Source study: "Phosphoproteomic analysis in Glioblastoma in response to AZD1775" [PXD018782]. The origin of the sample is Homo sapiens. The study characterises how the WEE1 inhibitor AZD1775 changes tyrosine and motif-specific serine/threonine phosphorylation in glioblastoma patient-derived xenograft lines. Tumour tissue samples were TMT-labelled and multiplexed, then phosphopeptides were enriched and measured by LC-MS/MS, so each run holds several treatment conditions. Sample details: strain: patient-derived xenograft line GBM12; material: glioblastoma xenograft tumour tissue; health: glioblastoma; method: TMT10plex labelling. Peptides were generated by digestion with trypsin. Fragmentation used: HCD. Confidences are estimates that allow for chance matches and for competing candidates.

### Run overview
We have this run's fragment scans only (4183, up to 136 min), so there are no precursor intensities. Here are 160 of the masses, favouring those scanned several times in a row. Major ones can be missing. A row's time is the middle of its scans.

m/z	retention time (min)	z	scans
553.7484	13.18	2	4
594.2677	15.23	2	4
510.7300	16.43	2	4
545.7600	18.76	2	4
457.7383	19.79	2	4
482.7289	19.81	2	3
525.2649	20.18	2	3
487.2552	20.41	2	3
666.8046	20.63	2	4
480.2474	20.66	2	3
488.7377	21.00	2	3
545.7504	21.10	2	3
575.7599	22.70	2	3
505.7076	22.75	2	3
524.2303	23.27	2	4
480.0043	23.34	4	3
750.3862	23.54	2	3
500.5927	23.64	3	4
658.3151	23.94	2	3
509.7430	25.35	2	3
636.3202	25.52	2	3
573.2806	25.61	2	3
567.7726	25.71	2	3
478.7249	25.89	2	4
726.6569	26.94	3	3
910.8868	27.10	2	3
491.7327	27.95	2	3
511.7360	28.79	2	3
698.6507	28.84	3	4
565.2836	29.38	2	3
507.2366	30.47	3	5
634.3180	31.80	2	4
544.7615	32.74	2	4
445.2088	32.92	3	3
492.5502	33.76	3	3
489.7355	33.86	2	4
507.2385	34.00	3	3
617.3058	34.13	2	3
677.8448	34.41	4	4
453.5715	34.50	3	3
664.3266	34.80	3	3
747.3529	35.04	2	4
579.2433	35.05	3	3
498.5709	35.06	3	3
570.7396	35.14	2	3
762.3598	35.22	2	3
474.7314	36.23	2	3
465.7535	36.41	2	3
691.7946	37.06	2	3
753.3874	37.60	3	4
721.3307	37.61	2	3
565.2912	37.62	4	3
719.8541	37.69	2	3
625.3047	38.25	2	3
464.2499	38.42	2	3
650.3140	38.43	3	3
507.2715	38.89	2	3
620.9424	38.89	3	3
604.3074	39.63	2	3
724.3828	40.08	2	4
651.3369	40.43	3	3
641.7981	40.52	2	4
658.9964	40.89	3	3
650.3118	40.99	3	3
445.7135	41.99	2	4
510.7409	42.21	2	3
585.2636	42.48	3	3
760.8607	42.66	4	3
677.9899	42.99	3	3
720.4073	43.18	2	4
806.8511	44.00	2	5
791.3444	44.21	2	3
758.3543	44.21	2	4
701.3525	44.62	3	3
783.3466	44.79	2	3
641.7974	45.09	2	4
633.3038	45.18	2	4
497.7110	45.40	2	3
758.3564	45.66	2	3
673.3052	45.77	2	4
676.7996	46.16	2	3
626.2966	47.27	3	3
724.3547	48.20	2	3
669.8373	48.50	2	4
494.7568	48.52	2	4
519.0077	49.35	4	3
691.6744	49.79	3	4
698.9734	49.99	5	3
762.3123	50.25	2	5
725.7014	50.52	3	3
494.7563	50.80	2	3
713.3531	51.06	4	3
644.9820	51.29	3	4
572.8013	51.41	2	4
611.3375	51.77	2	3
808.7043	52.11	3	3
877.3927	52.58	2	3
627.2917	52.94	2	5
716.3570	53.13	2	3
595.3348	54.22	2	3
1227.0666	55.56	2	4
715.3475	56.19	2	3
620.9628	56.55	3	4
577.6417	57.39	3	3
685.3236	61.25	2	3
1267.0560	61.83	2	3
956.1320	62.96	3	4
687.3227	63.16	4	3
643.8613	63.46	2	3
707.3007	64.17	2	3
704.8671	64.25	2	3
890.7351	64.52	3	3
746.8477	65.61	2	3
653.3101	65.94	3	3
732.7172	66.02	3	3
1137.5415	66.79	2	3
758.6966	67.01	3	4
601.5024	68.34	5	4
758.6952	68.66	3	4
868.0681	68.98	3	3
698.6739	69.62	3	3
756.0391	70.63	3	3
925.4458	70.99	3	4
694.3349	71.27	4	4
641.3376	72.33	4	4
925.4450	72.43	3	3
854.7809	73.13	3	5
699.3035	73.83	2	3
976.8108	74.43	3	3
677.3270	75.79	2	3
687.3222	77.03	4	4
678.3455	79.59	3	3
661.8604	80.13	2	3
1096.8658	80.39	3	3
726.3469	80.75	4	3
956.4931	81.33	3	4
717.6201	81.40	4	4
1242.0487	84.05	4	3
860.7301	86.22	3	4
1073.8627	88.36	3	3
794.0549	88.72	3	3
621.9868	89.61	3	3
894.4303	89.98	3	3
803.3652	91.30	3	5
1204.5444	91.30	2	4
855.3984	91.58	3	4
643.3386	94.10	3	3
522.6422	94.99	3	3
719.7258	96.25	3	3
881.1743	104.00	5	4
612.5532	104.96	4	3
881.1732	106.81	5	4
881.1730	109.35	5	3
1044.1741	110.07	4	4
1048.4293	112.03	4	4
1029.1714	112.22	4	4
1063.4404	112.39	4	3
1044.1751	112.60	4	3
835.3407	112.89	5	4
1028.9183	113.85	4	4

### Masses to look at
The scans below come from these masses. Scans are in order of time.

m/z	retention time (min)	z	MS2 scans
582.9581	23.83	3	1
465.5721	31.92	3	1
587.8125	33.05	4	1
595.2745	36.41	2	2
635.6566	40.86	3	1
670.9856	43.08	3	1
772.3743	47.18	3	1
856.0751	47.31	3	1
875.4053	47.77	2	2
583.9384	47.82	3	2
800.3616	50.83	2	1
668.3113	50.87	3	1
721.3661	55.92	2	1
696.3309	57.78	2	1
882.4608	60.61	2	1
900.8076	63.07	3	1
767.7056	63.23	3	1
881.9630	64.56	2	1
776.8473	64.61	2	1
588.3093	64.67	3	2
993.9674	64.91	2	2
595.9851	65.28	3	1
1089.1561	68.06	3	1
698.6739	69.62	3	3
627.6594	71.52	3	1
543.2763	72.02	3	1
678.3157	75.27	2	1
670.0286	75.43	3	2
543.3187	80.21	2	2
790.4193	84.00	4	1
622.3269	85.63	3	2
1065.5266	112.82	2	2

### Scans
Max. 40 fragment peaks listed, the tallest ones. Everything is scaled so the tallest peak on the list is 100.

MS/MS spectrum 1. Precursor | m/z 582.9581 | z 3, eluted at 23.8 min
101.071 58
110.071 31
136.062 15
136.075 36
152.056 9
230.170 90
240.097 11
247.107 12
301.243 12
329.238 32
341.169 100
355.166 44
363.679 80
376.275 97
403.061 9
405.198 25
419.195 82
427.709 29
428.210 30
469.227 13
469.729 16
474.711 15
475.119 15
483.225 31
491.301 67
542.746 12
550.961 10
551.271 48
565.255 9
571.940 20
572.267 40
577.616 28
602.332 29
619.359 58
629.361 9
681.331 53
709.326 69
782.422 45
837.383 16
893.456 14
Peak annotations:
mz,ion
376.275,y1
491.301,y2
619.359,y3
782.422,y4
329.238,b1
572.267,b2
709.326,b3
355.166,b3 2+
837.383,b4
419.195,b4 2+
483.225,b5 2+
602.332,y3-NH3
893.456,y5-NH3
474.711,b5-NH3 2+
301.243,a1
681.331,a3
101.071,imm. Q
110.071,imm. H
136.075,imm. Y
230.170,cleaved tag
Top candidate: [+229.1629]-VY[+79.9663]HQQYQDK[+229.1629] - secure

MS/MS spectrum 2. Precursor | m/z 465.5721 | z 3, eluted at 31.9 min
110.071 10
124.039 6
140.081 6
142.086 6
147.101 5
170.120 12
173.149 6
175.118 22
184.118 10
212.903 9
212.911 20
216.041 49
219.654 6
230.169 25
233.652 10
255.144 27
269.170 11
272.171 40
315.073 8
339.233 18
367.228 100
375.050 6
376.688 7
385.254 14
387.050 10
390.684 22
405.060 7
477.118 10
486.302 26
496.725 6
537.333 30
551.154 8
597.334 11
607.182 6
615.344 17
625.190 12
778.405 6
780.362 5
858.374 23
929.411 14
Peak annotations:
mz,ion
175.118,y1
272.171,y2
385.254,y3
486.302,y4
615.344,y5
858.374,y6
929.411,y7
367.228,b1
184.118,b1 2+
233.652,b2 2+
537.333,b3
269.170,b3 2+
780.362,b4
390.684,b4 2+
255.144,y2-NH3
597.334,y5-H2O
496.725,b6-H2O 2+
339.233,a1
315.073,AY[+79.9663] internal
110.071,imm. H
216.041,imm. Y(ph)
230.169,cleaved tag
Top candidate: [+229.1629]-HVAY[+79.9663]ETLPR - secure

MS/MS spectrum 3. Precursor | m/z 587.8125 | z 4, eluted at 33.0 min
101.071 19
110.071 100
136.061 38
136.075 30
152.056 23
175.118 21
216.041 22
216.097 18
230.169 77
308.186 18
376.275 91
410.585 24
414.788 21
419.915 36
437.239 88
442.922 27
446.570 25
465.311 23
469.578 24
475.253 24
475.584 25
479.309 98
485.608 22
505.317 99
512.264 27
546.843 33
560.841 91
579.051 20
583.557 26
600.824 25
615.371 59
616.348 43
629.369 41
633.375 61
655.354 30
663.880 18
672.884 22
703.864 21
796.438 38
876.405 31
Peak annotations:
mz,ion
376.275,y1
505.317,y2
633.375,y3
876.405,y4
414.788,b3 2+
479.309,b4 2+
560.841,b5 2+
629.369,b6 2+
419.915,b6 3+
672.884,b7 2+
616.348,y3-NH3
308.186,y3-H2O 2+
663.880,b7-H2O 2+
583.557,precursor-NH3 4+
216.097,SQ internal
101.071,imm. Q
110.071,imm. H
136.075,imm. Y
216.041,imm. Y(ph)
230.169,cleaved tag
Top candidate: [+229.1629]-K[+229.1629]LQEYHSQY[+79.9663]QEK[+229.1629] - favoured; or [+229.1629]-K[+229.1629]LQEYHS[+79.9663]QYQEK[+229.1629] - outside chance

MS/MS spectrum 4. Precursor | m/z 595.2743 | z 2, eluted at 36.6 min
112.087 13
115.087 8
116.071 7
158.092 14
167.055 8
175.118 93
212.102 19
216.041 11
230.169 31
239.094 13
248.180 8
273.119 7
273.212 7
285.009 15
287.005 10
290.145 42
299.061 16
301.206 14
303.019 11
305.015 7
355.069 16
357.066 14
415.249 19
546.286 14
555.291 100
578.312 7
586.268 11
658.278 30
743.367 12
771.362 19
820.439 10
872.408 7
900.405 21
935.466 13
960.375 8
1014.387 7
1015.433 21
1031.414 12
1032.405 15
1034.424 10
Peak annotations:
mz,ion
175.118,y1
290.145,y2
301.206,b1
415.249,b2
658.278,b3
771.362,b4
900.405,b5
1015.433,b6
158.092,y1-NH3
273.119,y2-NH3
273.212,a1
743.367,a4
872.408,a5
546.286,precursor-H3PO4 2+
586.268,precursor-H2O 2+
112.087,imm. R-NH3
216.041,imm. Y(ph)
230.169,cleaved tag
Top candidate: [+229.1629]-ANY[+79.9663]LEDR - secure

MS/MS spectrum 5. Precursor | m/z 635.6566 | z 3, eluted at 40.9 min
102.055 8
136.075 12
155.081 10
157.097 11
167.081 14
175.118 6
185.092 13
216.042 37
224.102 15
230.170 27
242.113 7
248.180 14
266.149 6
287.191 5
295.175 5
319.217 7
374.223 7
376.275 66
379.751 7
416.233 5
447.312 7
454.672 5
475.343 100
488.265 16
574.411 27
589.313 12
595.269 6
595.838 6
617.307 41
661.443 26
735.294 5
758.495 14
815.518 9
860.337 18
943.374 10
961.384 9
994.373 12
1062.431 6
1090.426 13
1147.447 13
Peak annotations:
mz,ion
376.275,y1
475.343,y2
574.411,y3
661.443,y4
758.495,y5
379.751,y5 2+
815.518,y6
287.191,b1
374.223,b2
488.265,b3
617.307,b4
860.337,b5
961.384,b6
1090.426,b7
1147.447,b8
943.374,b6-H2O
589.313,a4
1062.431,a7
155.081,GP internal
157.097,PS-CO internal
167.081,PS-H2O internal
185.092,PS internal
224.102,GPS-H2O internal
242.113,GPS internal
102.055,imm. E
136.075,imm. Y
216.042,imm. Y(ph)
230.170,cleaved tag
Top candidate: [+229.1629]-GSNEY[+79.9663]TEGPSVVK[+229.1629] - probable

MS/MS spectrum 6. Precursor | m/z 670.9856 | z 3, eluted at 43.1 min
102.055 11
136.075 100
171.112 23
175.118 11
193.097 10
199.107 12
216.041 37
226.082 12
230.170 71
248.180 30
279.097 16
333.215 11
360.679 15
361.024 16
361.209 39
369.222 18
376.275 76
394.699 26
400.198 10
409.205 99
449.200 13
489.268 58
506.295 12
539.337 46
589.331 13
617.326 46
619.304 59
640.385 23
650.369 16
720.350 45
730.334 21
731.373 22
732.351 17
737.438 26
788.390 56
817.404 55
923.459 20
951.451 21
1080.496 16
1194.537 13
Peak annotations:
mz,ion
376.275,y1
619.304,y2
720.350,y3
360.679,y3 2+
817.404,y4
409.205,y4 2+
361.209,b1
489.268,b2
617.326,b3
731.373,b4
788.390,b5
951.451,b6
1080.496,b7
1194.537,b8
400.198,y4-H2O 2+
333.215,a1
589.331,a3
923.459,a6
171.112,PT-CO internal
199.107,PT internal
102.055,imm. E
136.075,imm. Y
216.041,imm. Y(ph)
230.170,cleaved tag
Top candidate: [+229.1629]-MQQNGYENPTY[+79.9663]K[+229.1629] - secure

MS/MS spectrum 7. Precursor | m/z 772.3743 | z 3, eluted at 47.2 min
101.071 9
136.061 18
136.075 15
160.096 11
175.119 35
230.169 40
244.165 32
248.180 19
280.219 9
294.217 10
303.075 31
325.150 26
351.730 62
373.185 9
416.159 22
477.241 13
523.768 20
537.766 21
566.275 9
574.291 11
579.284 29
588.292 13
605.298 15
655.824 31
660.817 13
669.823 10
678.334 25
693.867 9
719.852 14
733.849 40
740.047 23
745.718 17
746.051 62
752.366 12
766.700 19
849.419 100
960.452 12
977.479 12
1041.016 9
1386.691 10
Peak annotations:
mz,ion
175.119,y1
477.241,y4
605.298,y5
752.366,y6
849.419,y7
977.479,y8
294.217,b1 2+
351.730,b2 2+
537.766,b4 2+
588.292,b5 2+
669.823,b6 2+
733.849,b7 2+
960.452,y8-NH3
579.284,b5-H2O 2+
660.817,b6-H2O 2+
766.700,precursor-NH3 3+
373.185,QPF internal
101.071,imm. Q
136.075,imm. Y
230.169,cleaved tag
Top candidate: [+229.1629]-K[+229.1629]DY[+79.9663]ETYQPFQNSTR - secure

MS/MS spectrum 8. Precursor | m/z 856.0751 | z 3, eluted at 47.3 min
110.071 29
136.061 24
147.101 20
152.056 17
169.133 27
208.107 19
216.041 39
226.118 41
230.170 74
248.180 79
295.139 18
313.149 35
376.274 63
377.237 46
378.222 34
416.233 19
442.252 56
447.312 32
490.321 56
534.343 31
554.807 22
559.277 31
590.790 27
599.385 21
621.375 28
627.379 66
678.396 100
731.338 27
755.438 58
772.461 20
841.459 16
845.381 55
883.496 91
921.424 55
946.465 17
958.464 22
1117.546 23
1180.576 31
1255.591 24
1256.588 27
Peak annotations:
mz,ion
376.274,y1
447.312,y2
534.343,y3
621.375,y4
678.396,y5
921.424,y6
1117.546,y8
559.277,y8 2+
377.237,b1
490.321,b2
627.379,b3
755.438,b4
378.222,b4 2+
883.496,b5
442.252,b5 2+
554.807,b7 2+
599.385,a3
226.118,QP internal
295.139,PQS-H2O internal
313.149,PQS internal
110.071,imm. H
216.041,imm. Y(ph)
230.170,cleaved tag
Top candidate: [+229.1629]-FIHQQPQSSS[+79.9663]PVY[+79.9663]GSSAK[+229.1629] - favoured; or [+229.1629]-FIHQQPQS[+79.9663]SSPVY[+79.9663]GSSAK[+229.1629] - outside chance; or [+229.1629]-FIHQQPQSS[+79.9663]SPVY[+79.9663]GSSAK[+229.1629] - outside chance

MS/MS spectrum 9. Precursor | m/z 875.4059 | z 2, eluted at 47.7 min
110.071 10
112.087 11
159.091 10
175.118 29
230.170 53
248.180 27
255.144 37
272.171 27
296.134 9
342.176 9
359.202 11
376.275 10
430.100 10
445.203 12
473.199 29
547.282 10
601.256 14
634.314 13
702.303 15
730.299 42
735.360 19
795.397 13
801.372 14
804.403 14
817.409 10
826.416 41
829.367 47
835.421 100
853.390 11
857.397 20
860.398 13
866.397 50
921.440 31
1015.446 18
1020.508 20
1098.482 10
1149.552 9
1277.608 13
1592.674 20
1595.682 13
Peak annotations:
mz,ion
175.118,y1
272.171,y2
359.202,y3
547.282,y5
634.314,y6
735.360,y7
921.440,y8
1020.508,y9
1149.552,y10
1277.608,y11
473.199,b1
601.256,b2
730.299,b3
829.367,b4
1015.446,b5
255.144,y2-NH3
342.176,y3-NH3
1098.482,b6-H2O
445.203,a1
702.303,a3
801.372,a4
826.416,precursor-H3PO4 2+
866.397,precursor-H2O 2+
112.087,imm. R-NH3
159.091,imm. W
230.170,cleaved tag
Top candidate: [+229.1629]-Y[+79.9663]QEVWTSSTSPR - secure

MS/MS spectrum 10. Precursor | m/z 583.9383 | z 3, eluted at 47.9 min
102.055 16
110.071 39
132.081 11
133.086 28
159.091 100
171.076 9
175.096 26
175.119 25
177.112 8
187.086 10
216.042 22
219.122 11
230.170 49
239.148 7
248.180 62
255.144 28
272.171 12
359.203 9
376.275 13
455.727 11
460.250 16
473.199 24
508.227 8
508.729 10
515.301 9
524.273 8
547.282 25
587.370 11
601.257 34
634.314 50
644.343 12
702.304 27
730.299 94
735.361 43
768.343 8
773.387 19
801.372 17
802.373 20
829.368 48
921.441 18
The same neutral mass as scan 9, in a different charge state and at about the same time. The peaks in common include that scan's b4, y1, y2, y3, y5, y6, y7 and y8.
Peak annotations:
mz,ion
175.119,y1
272.171,y2
359.203,y3
460.250,y4
547.282,y5
634.314,y6
735.361,y7
921.441,y8
473.199,b1
601.257,b2
730.299,b3
829.368,b4
255.144,y2-NH3
702.304,a3
801.372,a4
102.055,imm. E
159.091,imm. W
216.042,imm. Y(ph)
230.170,cleaved tag
Top candidate: [+229.1629]-Y[+79.9663]QEVWTSSTSPR - secure

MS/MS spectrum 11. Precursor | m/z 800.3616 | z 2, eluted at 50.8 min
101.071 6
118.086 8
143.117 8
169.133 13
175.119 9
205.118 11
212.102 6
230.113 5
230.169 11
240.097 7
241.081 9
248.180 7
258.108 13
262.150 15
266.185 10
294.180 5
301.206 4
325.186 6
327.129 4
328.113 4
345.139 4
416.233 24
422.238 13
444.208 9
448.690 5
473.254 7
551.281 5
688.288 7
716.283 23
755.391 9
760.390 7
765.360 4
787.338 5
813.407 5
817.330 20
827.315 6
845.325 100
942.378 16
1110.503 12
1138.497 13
Peak annotations:
mz,ion
118.086,y1
205.118,y2
755.391,y7
301.206,b1
416.233,b2
473.254,b3
716.283,b4
845.325,b5
942.378,b6
1138.497,b8
444.208,y4-H2O
827.315,b5-H2O
688.288,a4
817.330,a5
1110.503,a8
230.113,QE-CO internal
240.097,QE-H2O internal
258.108,QE internal
294.180,PPV internal
325.186,PVQ internal
327.129,QES-H2O internal
345.139,QES internal
422.238,PPVQ internal
551.281,PPVQE internal
101.071,imm. Q
230.169,cleaved tag
Top candidate: [+229.1629]-ADGY[+79.9663]EPPVQESV - secure

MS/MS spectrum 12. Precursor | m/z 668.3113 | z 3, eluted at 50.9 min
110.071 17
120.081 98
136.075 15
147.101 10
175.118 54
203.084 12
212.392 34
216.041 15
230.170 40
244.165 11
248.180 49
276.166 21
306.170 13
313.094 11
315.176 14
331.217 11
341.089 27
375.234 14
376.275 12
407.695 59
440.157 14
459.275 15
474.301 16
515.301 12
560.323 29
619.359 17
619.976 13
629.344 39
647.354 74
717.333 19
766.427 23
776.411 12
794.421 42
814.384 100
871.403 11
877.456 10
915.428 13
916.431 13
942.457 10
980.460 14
Peak annotations:
mz,ion
175.118,y1
276.166,y2
375.234,y3
474.301,y4
717.333,y5
814.384,y6
407.695,y6 2+
915.428,y7
331.217,b1
459.275,b3
560.323,b4
647.354,b5
794.421,b6
629.344,b5-H2O
776.411,b6-H2O
877.456,b7-CH4SO
619.359,a5
766.427,a6
313.094,PY[+79.9663]-CO internal
341.089,PY[+79.9663] internal
440.157,PY[+79.9663]V internal
120.081,imm. F
136.075,imm. Y
216.041,imm. Y(ph)
230.170,cleaved tag
916.431,y7 13C
Top candidate: [+229.1629]-TAGTSFM[+15.9949]M[+15.9949]TPY[+79.9663]VVTR - secure

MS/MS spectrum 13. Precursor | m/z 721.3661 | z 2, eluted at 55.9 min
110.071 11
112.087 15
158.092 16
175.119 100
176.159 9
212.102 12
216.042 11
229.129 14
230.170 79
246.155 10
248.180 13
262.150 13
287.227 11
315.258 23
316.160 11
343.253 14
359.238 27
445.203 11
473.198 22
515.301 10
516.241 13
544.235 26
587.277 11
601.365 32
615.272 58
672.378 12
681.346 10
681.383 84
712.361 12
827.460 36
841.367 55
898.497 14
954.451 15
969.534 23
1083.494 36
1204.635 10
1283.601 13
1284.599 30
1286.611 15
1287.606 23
Peak annotations:
mz,ion
175.119,y1
246.155,y2
359.238,y3
601.365,y5
827.460,y7
898.497,y8
969.534,y9
473.198,b1
544.235,b2
615.272,b3
841.367,b5
954.451,b6
1083.494,b7
158.092,y1-NH3
229.129,y2-NH3
445.203,a1
516.241,a2
587.277,a3
672.378,precursor-H3PO4 2+
712.361,precursor-H2O 2+
112.087,imm. R-NH3
216.042,imm. Y(ph)
230.170,cleaved tag
Top candidate: [+229.1629]-Y[+79.9663]AAPELEIAR - secure

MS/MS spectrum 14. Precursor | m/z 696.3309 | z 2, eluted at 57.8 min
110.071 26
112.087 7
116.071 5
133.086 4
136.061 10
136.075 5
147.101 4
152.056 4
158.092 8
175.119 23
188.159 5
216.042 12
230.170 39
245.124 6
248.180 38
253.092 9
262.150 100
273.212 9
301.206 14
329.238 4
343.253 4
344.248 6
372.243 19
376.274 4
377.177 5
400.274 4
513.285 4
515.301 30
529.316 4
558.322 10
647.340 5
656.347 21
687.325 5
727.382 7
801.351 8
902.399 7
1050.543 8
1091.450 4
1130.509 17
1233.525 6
Peak annotations:
mz,ion
175.119,y1
262.150,y2
377.177,y3
1091.450,y8
301.206,b1
372.243,b2
558.322,b3
801.351,b4
902.399,b5
1130.509,b7
158.092,y1-NH3
245.124,y2-NH3
273.212,a1
344.248,a2
647.340,precursor-H3PO4 2+
687.325,precursor-H2O 2+
112.087,imm. R-NH3
136.075,imm. Y
216.042,imm. Y(ph)
230.170,cleaved tag
Top candidate: [+229.1629]-AAWY[+79.9663]TIDSR - secure

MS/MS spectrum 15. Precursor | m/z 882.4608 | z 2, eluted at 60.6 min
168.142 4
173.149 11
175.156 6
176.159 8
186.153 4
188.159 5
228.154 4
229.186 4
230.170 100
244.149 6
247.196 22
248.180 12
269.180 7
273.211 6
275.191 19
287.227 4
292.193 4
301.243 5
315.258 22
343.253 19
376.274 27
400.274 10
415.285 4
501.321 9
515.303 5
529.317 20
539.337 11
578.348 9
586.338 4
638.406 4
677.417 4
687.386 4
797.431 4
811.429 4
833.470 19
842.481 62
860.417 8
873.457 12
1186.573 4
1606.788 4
Peak annotations:
mz,ion
343.253,b1
400.274,b2
529.317,b3
586.338,b4
687.386,b5
315.258,a1
501.321,a3
833.470,precursor-H3PO4 2+
873.457,precursor-H2O 2+
230.170,cleaved tag
Top candidate: [+229.1629]-IGEGTY[+79.9663]GIVYRAR - outside chance; or [+229.1629]-IGEGTYGIVY[+79.9663]RAR - outside chance

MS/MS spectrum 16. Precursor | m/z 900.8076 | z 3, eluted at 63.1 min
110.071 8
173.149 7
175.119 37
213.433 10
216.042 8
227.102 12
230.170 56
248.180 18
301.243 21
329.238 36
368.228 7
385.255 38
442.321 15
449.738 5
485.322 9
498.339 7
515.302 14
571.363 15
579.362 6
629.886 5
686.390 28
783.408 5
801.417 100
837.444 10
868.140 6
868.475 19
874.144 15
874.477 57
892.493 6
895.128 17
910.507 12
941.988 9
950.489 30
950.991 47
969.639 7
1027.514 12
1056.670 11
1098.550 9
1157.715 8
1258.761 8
Peak annotations:
mz,ion
175.119,y1
385.255,y3
498.339,y4
969.639,y7
485.322,y7 2+
1056.670,y8
1157.715,y9
579.362,y9 2+
1258.761,y10
629.886,y10 2+
837.444,y13 2+
950.489,y15 2+
329.238,b1
442.321,b2
571.363,b3
686.390,b4
801.417,b5
1027.514,b7
1098.550,b8
368.228,y3-NH3
783.408,b5-H2O
301.243,a1
868.140,precursor-H3PO4 3+
895.128,precursor-NH3 3+
227.102,PE internal
216.042,imm. Y(ph)
230.170,cleaved tag
950.991,y15 2+ 13C
Top candidate: [+229.1629]-VLEDDPEATY[+79.9663]TTSGGK[+229.1629]IPIR - favoured; or [+229.1629]-VLEDDPEAT[+79.9663]YTTSGGK[+229.1629]IPIR - outside chance

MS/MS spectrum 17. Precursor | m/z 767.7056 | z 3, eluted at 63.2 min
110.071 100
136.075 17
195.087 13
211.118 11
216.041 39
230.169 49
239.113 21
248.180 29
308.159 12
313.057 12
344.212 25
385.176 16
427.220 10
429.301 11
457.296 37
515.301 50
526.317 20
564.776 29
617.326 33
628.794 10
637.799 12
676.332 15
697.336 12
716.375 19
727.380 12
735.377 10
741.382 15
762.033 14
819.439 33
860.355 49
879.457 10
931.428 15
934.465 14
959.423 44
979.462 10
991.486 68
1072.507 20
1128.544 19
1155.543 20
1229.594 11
Peak annotations:
mz,ion
819.439,y5
934.465,y6
991.486,y7
1128.544,y8
564.776,y8 2+
1229.594,y9
344.212,b1
457.296,b2
617.326,b3
860.355,b4
959.423,b5
1072.507,b6
1155.543,b7-H2O
429.301,a2
931.428,a5
762.033,precursor-NH3 3+
195.087,HG internal
211.118,TH-CO internal
239.113,TH internal
110.071,imm. H
136.075,imm. Y
216.041,imm. Y(ph)
230.169,cleaved tag
Top candidate: [+229.1629]-NIC[+57.0215]Y[+79.9663]VITHGDAK[+229.1629]DQE - secure

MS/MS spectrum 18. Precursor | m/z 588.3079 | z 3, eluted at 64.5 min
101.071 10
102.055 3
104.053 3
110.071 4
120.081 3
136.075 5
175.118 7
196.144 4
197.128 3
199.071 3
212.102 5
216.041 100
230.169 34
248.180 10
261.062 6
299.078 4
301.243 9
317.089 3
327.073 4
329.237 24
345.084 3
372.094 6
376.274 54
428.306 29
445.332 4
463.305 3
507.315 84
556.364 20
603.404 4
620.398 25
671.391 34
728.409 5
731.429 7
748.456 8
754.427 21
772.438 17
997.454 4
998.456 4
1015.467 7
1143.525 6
Peak annotations:
mz,ion
376.274,y1
507.315,y2
620.398,y3
748.456,y4
329.237,b1
428.306,b2
556.364,b3
671.391,b4
772.438,b5
1015.467,b6
1143.525,b7
731.429,y4-NH3
754.427,b5-H2O
997.454,b6-H2O
301.243,a1
317.089,TY[+79.9663]-CO internal
327.073,TY[+79.9663]-H2O internal
345.084,TY[+79.9663] internal
372.094,Y[+79.9663]Q internal
101.071,imm. Q
104.053,imm. M
136.075,imm. Y
216.041,imm. Y(ph)
230.169,cleaved tag
998.456,b6-H2O 13C
Top candidate: [+229.1629]-VVQDTY[+79.9663]QIMK[+229.1629] - probable

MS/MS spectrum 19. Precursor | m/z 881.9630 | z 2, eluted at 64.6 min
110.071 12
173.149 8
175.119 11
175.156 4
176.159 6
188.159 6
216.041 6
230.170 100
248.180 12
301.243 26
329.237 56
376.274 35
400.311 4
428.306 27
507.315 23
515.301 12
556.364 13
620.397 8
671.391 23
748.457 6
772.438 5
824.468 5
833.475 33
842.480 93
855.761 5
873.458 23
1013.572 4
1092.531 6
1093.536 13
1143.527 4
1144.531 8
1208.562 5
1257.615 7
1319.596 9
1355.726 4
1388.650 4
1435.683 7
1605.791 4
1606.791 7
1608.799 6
Same neutral mass as scan 18, in a different charge state and at about the same time. Shared peaks include that scan's b3, b4, b5, b7, y1, y2, y3 and y4.
Peak annotations:
mz,ion
376.274,y1
507.315,y2
620.397,y3
748.457,y4
1092.531,y6
329.237,b1
428.306,b2
556.364,b3
671.391,b4
772.438,b5
1143.527,b7
301.243,a1
400.311,a2
216.041,imm. Y(ph)
230.170,cleaved tag
Top candidate: [+229.1629]-VVQDTY[+79.9663]QIMK[+229.1629] - secure

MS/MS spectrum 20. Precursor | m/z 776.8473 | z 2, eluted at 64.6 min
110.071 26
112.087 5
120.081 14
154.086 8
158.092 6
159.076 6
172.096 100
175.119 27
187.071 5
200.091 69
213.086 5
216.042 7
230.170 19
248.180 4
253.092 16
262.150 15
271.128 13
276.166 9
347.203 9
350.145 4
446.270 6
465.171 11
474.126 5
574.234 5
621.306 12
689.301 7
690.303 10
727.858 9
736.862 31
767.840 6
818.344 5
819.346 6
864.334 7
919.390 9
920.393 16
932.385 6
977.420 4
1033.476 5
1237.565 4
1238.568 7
Peak annotations:
mz,ion
175.119,y1
262.150,y2
932.385,y7
621.306,b3
864.334,b4
977.420,b5
158.092,y1-NH3
727.858,precursor-H3PO4 2+
767.840,precursor-H2O 2+
112.087,imm. R-NH3
120.081,imm. F
216.042,imm. Y(ph)
230.170,cleaved tag
Top candidate: [+229.1629]-FEDY[+79.9663]LNAESR - secure

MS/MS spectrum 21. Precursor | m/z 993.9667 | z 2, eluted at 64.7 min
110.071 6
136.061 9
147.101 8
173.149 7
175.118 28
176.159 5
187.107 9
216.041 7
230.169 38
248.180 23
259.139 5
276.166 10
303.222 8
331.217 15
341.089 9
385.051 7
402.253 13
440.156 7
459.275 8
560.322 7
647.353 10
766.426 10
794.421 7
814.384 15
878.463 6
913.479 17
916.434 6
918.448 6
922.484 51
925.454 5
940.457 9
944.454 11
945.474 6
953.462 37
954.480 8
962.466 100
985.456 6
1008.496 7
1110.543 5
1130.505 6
Relative to scan 12, this peptide measures about 15.99 Da lighter. The peaks in common include scan 12's b1, b3, b4, b5, b6, y1, y2 and y6.
Peak annotations:
mz,ion
175.118,y1
276.166,y2
814.384,y6
331.217,b1
402.253,b2
459.275,b3
560.322,b4
647.353,b5
794.421,b6
925.454,b7
259.139,y2-NH3
1008.496,b8-CH4SO
303.222,a1
766.426,a6
985.456,precursor-NH3 2+
440.156,PY[+79.9663]V internal
216.041,imm. Y(ph)
230.169,cleaved tag
Top candidate: [+229.1629]-TAGTSFMM[+15.9949]TPY[+79.9663]VVTR - probable; or [+229.1629]-TAGTSFM[+15.9949]MTPY[+79.9663]VVTR - outside chance

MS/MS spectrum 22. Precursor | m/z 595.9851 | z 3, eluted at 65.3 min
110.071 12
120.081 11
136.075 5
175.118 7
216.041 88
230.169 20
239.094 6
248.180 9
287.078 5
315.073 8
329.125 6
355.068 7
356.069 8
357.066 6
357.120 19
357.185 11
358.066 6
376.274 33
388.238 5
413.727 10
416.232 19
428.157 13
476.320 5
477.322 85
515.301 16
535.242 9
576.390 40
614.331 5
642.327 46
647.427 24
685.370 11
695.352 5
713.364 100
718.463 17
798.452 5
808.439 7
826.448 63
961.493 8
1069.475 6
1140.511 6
Peak annotations: none
Top candidate: no confident match

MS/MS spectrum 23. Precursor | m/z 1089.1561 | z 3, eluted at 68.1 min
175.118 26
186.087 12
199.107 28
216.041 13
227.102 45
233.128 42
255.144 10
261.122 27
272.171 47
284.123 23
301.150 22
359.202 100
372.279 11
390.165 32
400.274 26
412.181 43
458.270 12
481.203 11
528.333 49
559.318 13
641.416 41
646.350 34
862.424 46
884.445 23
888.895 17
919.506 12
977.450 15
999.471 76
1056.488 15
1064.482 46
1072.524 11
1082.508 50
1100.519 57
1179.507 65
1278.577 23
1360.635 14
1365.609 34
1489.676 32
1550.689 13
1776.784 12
Peak annotations:
mz,ion
175.118,y1
272.171,y2
359.202,y3
458.270,y4
559.318,y5
646.350,y6
862.424,y8
977.450,y9
1064.482,y10
1179.507,y11
1278.577,y12
1365.609,y13
1550.689,y15
1776.784,y17
888.895,y17 2+
400.274,b2
528.333,b3
641.416,b4
884.445,b5
999.471,b6
1100.519,b7
1360.635,b9
1489.676,b10
255.144,y2-NH3
1082.508,b7-H2O
372.279,a2
1072.524,a7
1056.488,precursor-H3PO4 3+
186.087,GQ internal
199.107,TP internal
227.102,EP internal
233.128,PY-CO internal
261.122,PY internal
284.123,PEG internal
390.165,PYE internal
412.181,PEGQ internal
216.041,imm. Y(ph)
Top candidate: [+229.1629]-GIQLY[+79.9663]DTPYEPEGQSVDSDSESTVSPR - secure

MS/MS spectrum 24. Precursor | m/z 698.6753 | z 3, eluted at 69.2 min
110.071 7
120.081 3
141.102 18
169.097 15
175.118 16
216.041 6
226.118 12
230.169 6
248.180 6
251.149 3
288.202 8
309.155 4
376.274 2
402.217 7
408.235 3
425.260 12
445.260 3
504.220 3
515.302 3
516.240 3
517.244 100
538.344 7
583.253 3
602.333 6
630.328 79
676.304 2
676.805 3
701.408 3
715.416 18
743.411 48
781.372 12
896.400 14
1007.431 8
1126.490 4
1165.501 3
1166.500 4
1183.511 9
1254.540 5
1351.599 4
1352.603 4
Peak annotations:
mz,ion
175.118,y1
288.202,y2
425.260,y3
538.344,y4
781.372,y5
896.400,y6
1126.490,y8
1183.511,y9
1254.540,y10
1351.599,y11
676.304,y11 2+
402.217,b2
517.244,b3
630.328,b4
743.411,b5
408.235,y3-NH3
1007.431,y7-H2O
504.220,y7-H2O 2+
1165.501,y9-H2O
583.253,y9-H2O 2+
602.333,a4
715.416,a5
141.102,PA-CO internal
169.097,PA internal
226.118,PAG internal
251.149,IH internal
110.071,imm. H
216.041,imm. Y(ph)
230.169,cleaved tag
676.805,y11 2+ 13C
1166.500,y9-H2O 13C
1352.603,y11 13C
Top candidate: [+229.1629]-GDDLLPAGTEDY[+79.9663]IHIR - secure

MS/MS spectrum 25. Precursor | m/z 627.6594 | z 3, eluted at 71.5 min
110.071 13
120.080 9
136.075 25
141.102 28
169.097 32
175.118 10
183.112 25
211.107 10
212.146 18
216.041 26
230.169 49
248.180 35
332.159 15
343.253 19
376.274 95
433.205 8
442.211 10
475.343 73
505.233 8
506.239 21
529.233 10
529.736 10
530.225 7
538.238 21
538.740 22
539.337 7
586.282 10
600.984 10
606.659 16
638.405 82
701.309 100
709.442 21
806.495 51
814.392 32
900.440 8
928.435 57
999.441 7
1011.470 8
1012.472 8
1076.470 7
Peak annotations:
mz,ion
376.274,y1
475.343,y2
638.405,y3
709.442,y4
806.495,y5
343.253,b1
586.282,b2
701.309,b3
814.392,b4
928.435,b5
1011.470,b6-CH4SO
900.440,a5
141.102,PA-CO internal
169.097,PA internal
332.159,PAY internal
136.075,imm. Y
216.041,imm. Y(ph)
230.169,cleaved tag
1012.472,b6-CH4SO 13C
Top candidate: [+229.1629]-LY[+79.9663]DLNM[+15.9949]PAYVK[+229.1629] - secure

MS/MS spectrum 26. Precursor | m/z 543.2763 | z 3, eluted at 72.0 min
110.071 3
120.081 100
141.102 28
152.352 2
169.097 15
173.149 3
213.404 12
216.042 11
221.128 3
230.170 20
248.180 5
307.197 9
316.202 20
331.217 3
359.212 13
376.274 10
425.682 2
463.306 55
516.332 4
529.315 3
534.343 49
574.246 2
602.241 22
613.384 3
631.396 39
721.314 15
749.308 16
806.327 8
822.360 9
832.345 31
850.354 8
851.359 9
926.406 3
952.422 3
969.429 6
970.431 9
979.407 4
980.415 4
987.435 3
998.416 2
Peak annotations:
mz,ion
376.274,y1
463.306,y2
534.343,y3
631.396,y4
316.202,y4 2+
359.212,b1
602.241,b2
749.308,b3
850.354,b4
516.332,y3-H2O
613.384,y4-H2O
307.197,y4-H2O 2+
832.345,b4-H2O
979.407,b5-H2O
331.217,a1
574.246,a2
721.314,a3
822.360,a4
141.102,PA-CO internal
169.097,PA internal
120.081,imm. F
216.042,imm. Y(ph)
230.170,cleaved tag
980.415,b5-H2O 13C
Top candidate: [+229.1629]-EY[+79.9663]FTFPASK[+229.1629] - secure

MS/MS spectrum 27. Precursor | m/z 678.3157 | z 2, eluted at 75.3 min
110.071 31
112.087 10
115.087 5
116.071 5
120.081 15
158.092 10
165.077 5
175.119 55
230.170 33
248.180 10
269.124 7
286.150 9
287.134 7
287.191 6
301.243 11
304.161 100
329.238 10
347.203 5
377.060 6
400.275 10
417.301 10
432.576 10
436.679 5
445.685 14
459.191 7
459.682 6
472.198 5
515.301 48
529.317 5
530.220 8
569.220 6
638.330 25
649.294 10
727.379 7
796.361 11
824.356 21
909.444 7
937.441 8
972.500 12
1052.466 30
Peak annotations:
mz,ion
175.119,y1
304.161,y2
287.191,b1
530.220,b2
824.356,b4
937.441,b5
1052.466,b6
158.092,y1-NH3
286.150,y2-H2O
287.134,y2-NH3
649.294,a3
796.361,a4
909.444,a5
112.087,imm. R-NH3
120.081,imm. F
230.170,cleaved tag
Top candidate: [+229.1629]-GY[+79.9663]FFLDER - secure

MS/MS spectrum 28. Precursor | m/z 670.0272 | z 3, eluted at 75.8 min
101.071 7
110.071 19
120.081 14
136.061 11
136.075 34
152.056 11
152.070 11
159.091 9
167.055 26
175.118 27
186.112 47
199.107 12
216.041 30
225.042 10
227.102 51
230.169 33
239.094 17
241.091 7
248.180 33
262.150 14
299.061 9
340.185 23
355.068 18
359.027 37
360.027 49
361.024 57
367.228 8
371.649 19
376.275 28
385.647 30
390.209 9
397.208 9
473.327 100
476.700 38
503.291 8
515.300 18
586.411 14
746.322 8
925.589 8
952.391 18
Peak annotations:
mz,ion
376.275,y1
473.327,y2
586.411,y3
925.589,y6
367.228,b1
385.647,b3 2+
952.391,b5-H2O
476.700,b5-H2O 2+
340.185,IPE internal
110.071,imm. H
136.075,imm. Y
216.041,imm. Y(ph)
230.169,cleaved tag
Top candidate: [+229.1629]-HY[+79.9663]C[+57.0215]VTIPEILPK[+229.1629] - secure

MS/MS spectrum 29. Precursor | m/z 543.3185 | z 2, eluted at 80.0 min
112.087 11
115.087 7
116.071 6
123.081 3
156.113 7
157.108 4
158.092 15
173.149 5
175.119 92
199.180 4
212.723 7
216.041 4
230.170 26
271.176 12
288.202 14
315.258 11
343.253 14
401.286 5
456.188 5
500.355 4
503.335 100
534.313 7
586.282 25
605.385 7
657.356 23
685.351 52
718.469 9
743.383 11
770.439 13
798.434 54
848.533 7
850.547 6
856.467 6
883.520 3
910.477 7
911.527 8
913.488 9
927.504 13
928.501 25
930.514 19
Peak annotations: none
Top candidate: unassigned

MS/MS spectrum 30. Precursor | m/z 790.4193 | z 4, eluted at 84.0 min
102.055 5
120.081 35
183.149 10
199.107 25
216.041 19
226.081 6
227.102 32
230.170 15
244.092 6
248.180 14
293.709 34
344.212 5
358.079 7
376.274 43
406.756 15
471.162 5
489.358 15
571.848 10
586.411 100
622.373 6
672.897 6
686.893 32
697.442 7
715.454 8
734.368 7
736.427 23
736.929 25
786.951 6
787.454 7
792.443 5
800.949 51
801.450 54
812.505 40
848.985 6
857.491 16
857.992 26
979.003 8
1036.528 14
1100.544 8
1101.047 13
Peak annotations:
mz,ion
376.274,y1
489.358,y2
586.411,y3
293.709,y3 2+
715.454,y4
812.505,y5
406.756,y5 2+
344.212,b1
571.848,b6 2+
622.373,b7 2+
686.893,b8 2+
736.427,b9 2+
800.949,b10 2+
857.491,b11 2+
979.003,b12 2+
1100.544,b14 2+
697.442,y4-H2O
792.443,b10-NH3 2+
848.985,b11-NH3 2+
199.107,PE-CO internal
226.081,NE-H2O internal
227.102,PE internal
244.092,NE internal
358.079,Y[+79.9663]N internal
471.162,LY[+79.9663]N internal
102.055,imm. E
120.081,imm. F
216.041,imm. Y(ph)
230.170,cleaved tag
736.929,b9 2+ 13C
801.450,b10 2+ 13C
857.992,b11 2+ 13C
1101.047,b14 2+ 13C
Top candidate: [+229.1629]-NALK[+229.1629]QETEVELY[+79.9663]NEFPEPIK[+229.1629] - secure

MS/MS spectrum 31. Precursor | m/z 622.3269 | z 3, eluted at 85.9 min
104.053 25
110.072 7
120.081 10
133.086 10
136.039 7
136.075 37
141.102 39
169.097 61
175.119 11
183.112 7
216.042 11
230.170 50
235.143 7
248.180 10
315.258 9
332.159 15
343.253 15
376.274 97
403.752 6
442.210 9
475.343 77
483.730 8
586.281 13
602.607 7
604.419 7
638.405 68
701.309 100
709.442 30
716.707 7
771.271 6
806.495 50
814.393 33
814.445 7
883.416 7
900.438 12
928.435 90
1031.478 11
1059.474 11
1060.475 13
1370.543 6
Relative to scan 25, the neutral mass is about 16.00 Da lighter. The peaks in common include that scan's b3, b4, b5, y1, y2, y3, y4 and y5.
Peak annotations:
mz,ion
376.274,y1
475.343,y2
638.405,y3
709.442,y4
806.495,y5
403.752,y5 2+
343.253,b1
586.281,b2
701.309,b3
814.393,b4
928.435,b5
1059.474,b6
315.258,a1
900.438,a5
1031.478,a6
141.102,PA-CO internal
169.097,PA internal
332.159,PAY internal
104.053,imm. M
136.075,imm. Y
216.042,imm. Y(ph)
230.170,cleaved tag
1060.475,b6 13C
Top candidate: [+229.1629]-LY[+79.9663]DLNMPAYVK[+229.1629] - secure

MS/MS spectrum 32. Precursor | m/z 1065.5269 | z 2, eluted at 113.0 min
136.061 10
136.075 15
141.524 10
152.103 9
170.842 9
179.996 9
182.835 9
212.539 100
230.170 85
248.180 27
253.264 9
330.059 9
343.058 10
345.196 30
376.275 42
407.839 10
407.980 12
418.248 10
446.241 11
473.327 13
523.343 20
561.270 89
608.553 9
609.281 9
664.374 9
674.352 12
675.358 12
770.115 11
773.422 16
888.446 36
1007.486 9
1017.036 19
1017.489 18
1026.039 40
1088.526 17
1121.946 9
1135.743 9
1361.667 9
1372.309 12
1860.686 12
Peak annotations:
mz,ion
376.275,y1
523.343,y2
345.196,b1
446.241,b2
561.270,b3
674.352,b4
773.422,b5
888.446,b6
1017.489,b7
1088.526,b8
418.248,a2
136.075,imm. Y
230.170,cleaved tag
Top candidate: [+229.1629]-DTDIVDEAIY[+79.9663]YFK[+229.1629] - uncertain; or [+229.1629]-DTDIVDEAIYY[+79.9663]FK[+229.1629] - uncertain

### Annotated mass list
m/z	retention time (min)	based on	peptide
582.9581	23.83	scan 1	[+229.1629]-VY[+79.9663]HQQYQDK[+229.1629]
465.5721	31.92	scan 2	[+229.1629]-HVAY[+79.9663]ETLPR
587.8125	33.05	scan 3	[+229.1629]-K[+229.1629]LQEYHSQY[+79.9663]QEK[+229.1629] (site uncertain)
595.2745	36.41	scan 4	[+229.1629]-ANY[+79.9663]LEDR
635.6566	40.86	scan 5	[+229.1629]-GSNEY[+79.9663]TEGPSVVK[+229.1629]
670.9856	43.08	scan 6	[+229.1629]-MQQNGYENPTY[+79.9663]K[+229.1629]
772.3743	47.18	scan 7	[+229.1629]-K[+229.1629]DY[+79.9663]ETYQPFQNSTR
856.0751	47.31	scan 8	[+229.1629]-FIHQQPQSSS[+79.9663]PVY[+79.9663]GSSAK[+229.1629] (site uncertain)
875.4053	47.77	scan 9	[+229.1629]-Y[+79.9663]QEVWTSSTSPR
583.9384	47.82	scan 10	[+229.1629]-Y[+79.9663]QEVWTSSTSPR
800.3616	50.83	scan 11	[+229.1629]-ADGY[+79.9663]EPPVQESV
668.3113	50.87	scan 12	[+229.1629]-TAGTSFM[+15.9949]M[+15.9949]TPY[+79.9663]VVTR
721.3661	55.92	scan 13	[+229.1629]-Y[+79.9663]AAPELEIAR
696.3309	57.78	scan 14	[+229.1629]-AAWY[+79.9663]TIDSR
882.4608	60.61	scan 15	[+229.1629]-IGEGTY[+79.9663]GIVYRAR (only a guess)
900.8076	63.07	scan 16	[+229.1629]-VLEDDPEATY[+79.9663]TTSGGK[+229.1629]IPIR (site uncertain)
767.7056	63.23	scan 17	[+229.1629]-NIC[+57.0215]Y[+79.9663]VITHGDAK[+229.1629]DQE
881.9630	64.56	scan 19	[+229.1629]-VVQDTY[+79.9663]QIMK[+229.1629]
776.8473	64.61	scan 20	[+229.1629]-FEDY[+79.9663]LNAESR
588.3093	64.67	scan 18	[+229.1629]-VVQDTY[+79.9663]QIMK[+229.1629]
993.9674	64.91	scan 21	[+229.1629]-TAGTSFMM[+15.9949]TPY[+79.9663]VVTR (site uncertain)
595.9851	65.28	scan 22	unassigned
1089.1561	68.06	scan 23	[+229.1629]-GIQLY[+79.9663]DTPYEPEGQSVDSDSESTVSPR
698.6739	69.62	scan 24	[+229.1629]-GDDLLPAGTEDY[+79.9663]IHIR
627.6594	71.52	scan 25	[+229.1629]-LY[+79.9663]DLNM[+15.9949]PAYVK[+229.1629]
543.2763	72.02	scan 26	[+229.1629]-EY[+79.9663]FTFPASK[+229.1629]
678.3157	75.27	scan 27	[+229.1629]-GY[+79.9663]FFLDER
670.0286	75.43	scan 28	[+229.1629]-HY[+79.9663]C[+57.0215]VTIPEILPK[+229.1629]
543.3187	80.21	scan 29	unassigned
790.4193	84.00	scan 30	[+229.1629]-NALK[+229.1629]QETEVELY[+79.9663]NEFPEPIK[+229.1629]
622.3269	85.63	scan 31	[+229.1629]-LY[+79.9663]DLNMPAYVK[+229.1629]
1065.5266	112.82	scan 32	[+229.1629]-DTDIVDEAIY[+79.9663]YFK[+229.1629] (site uncertain)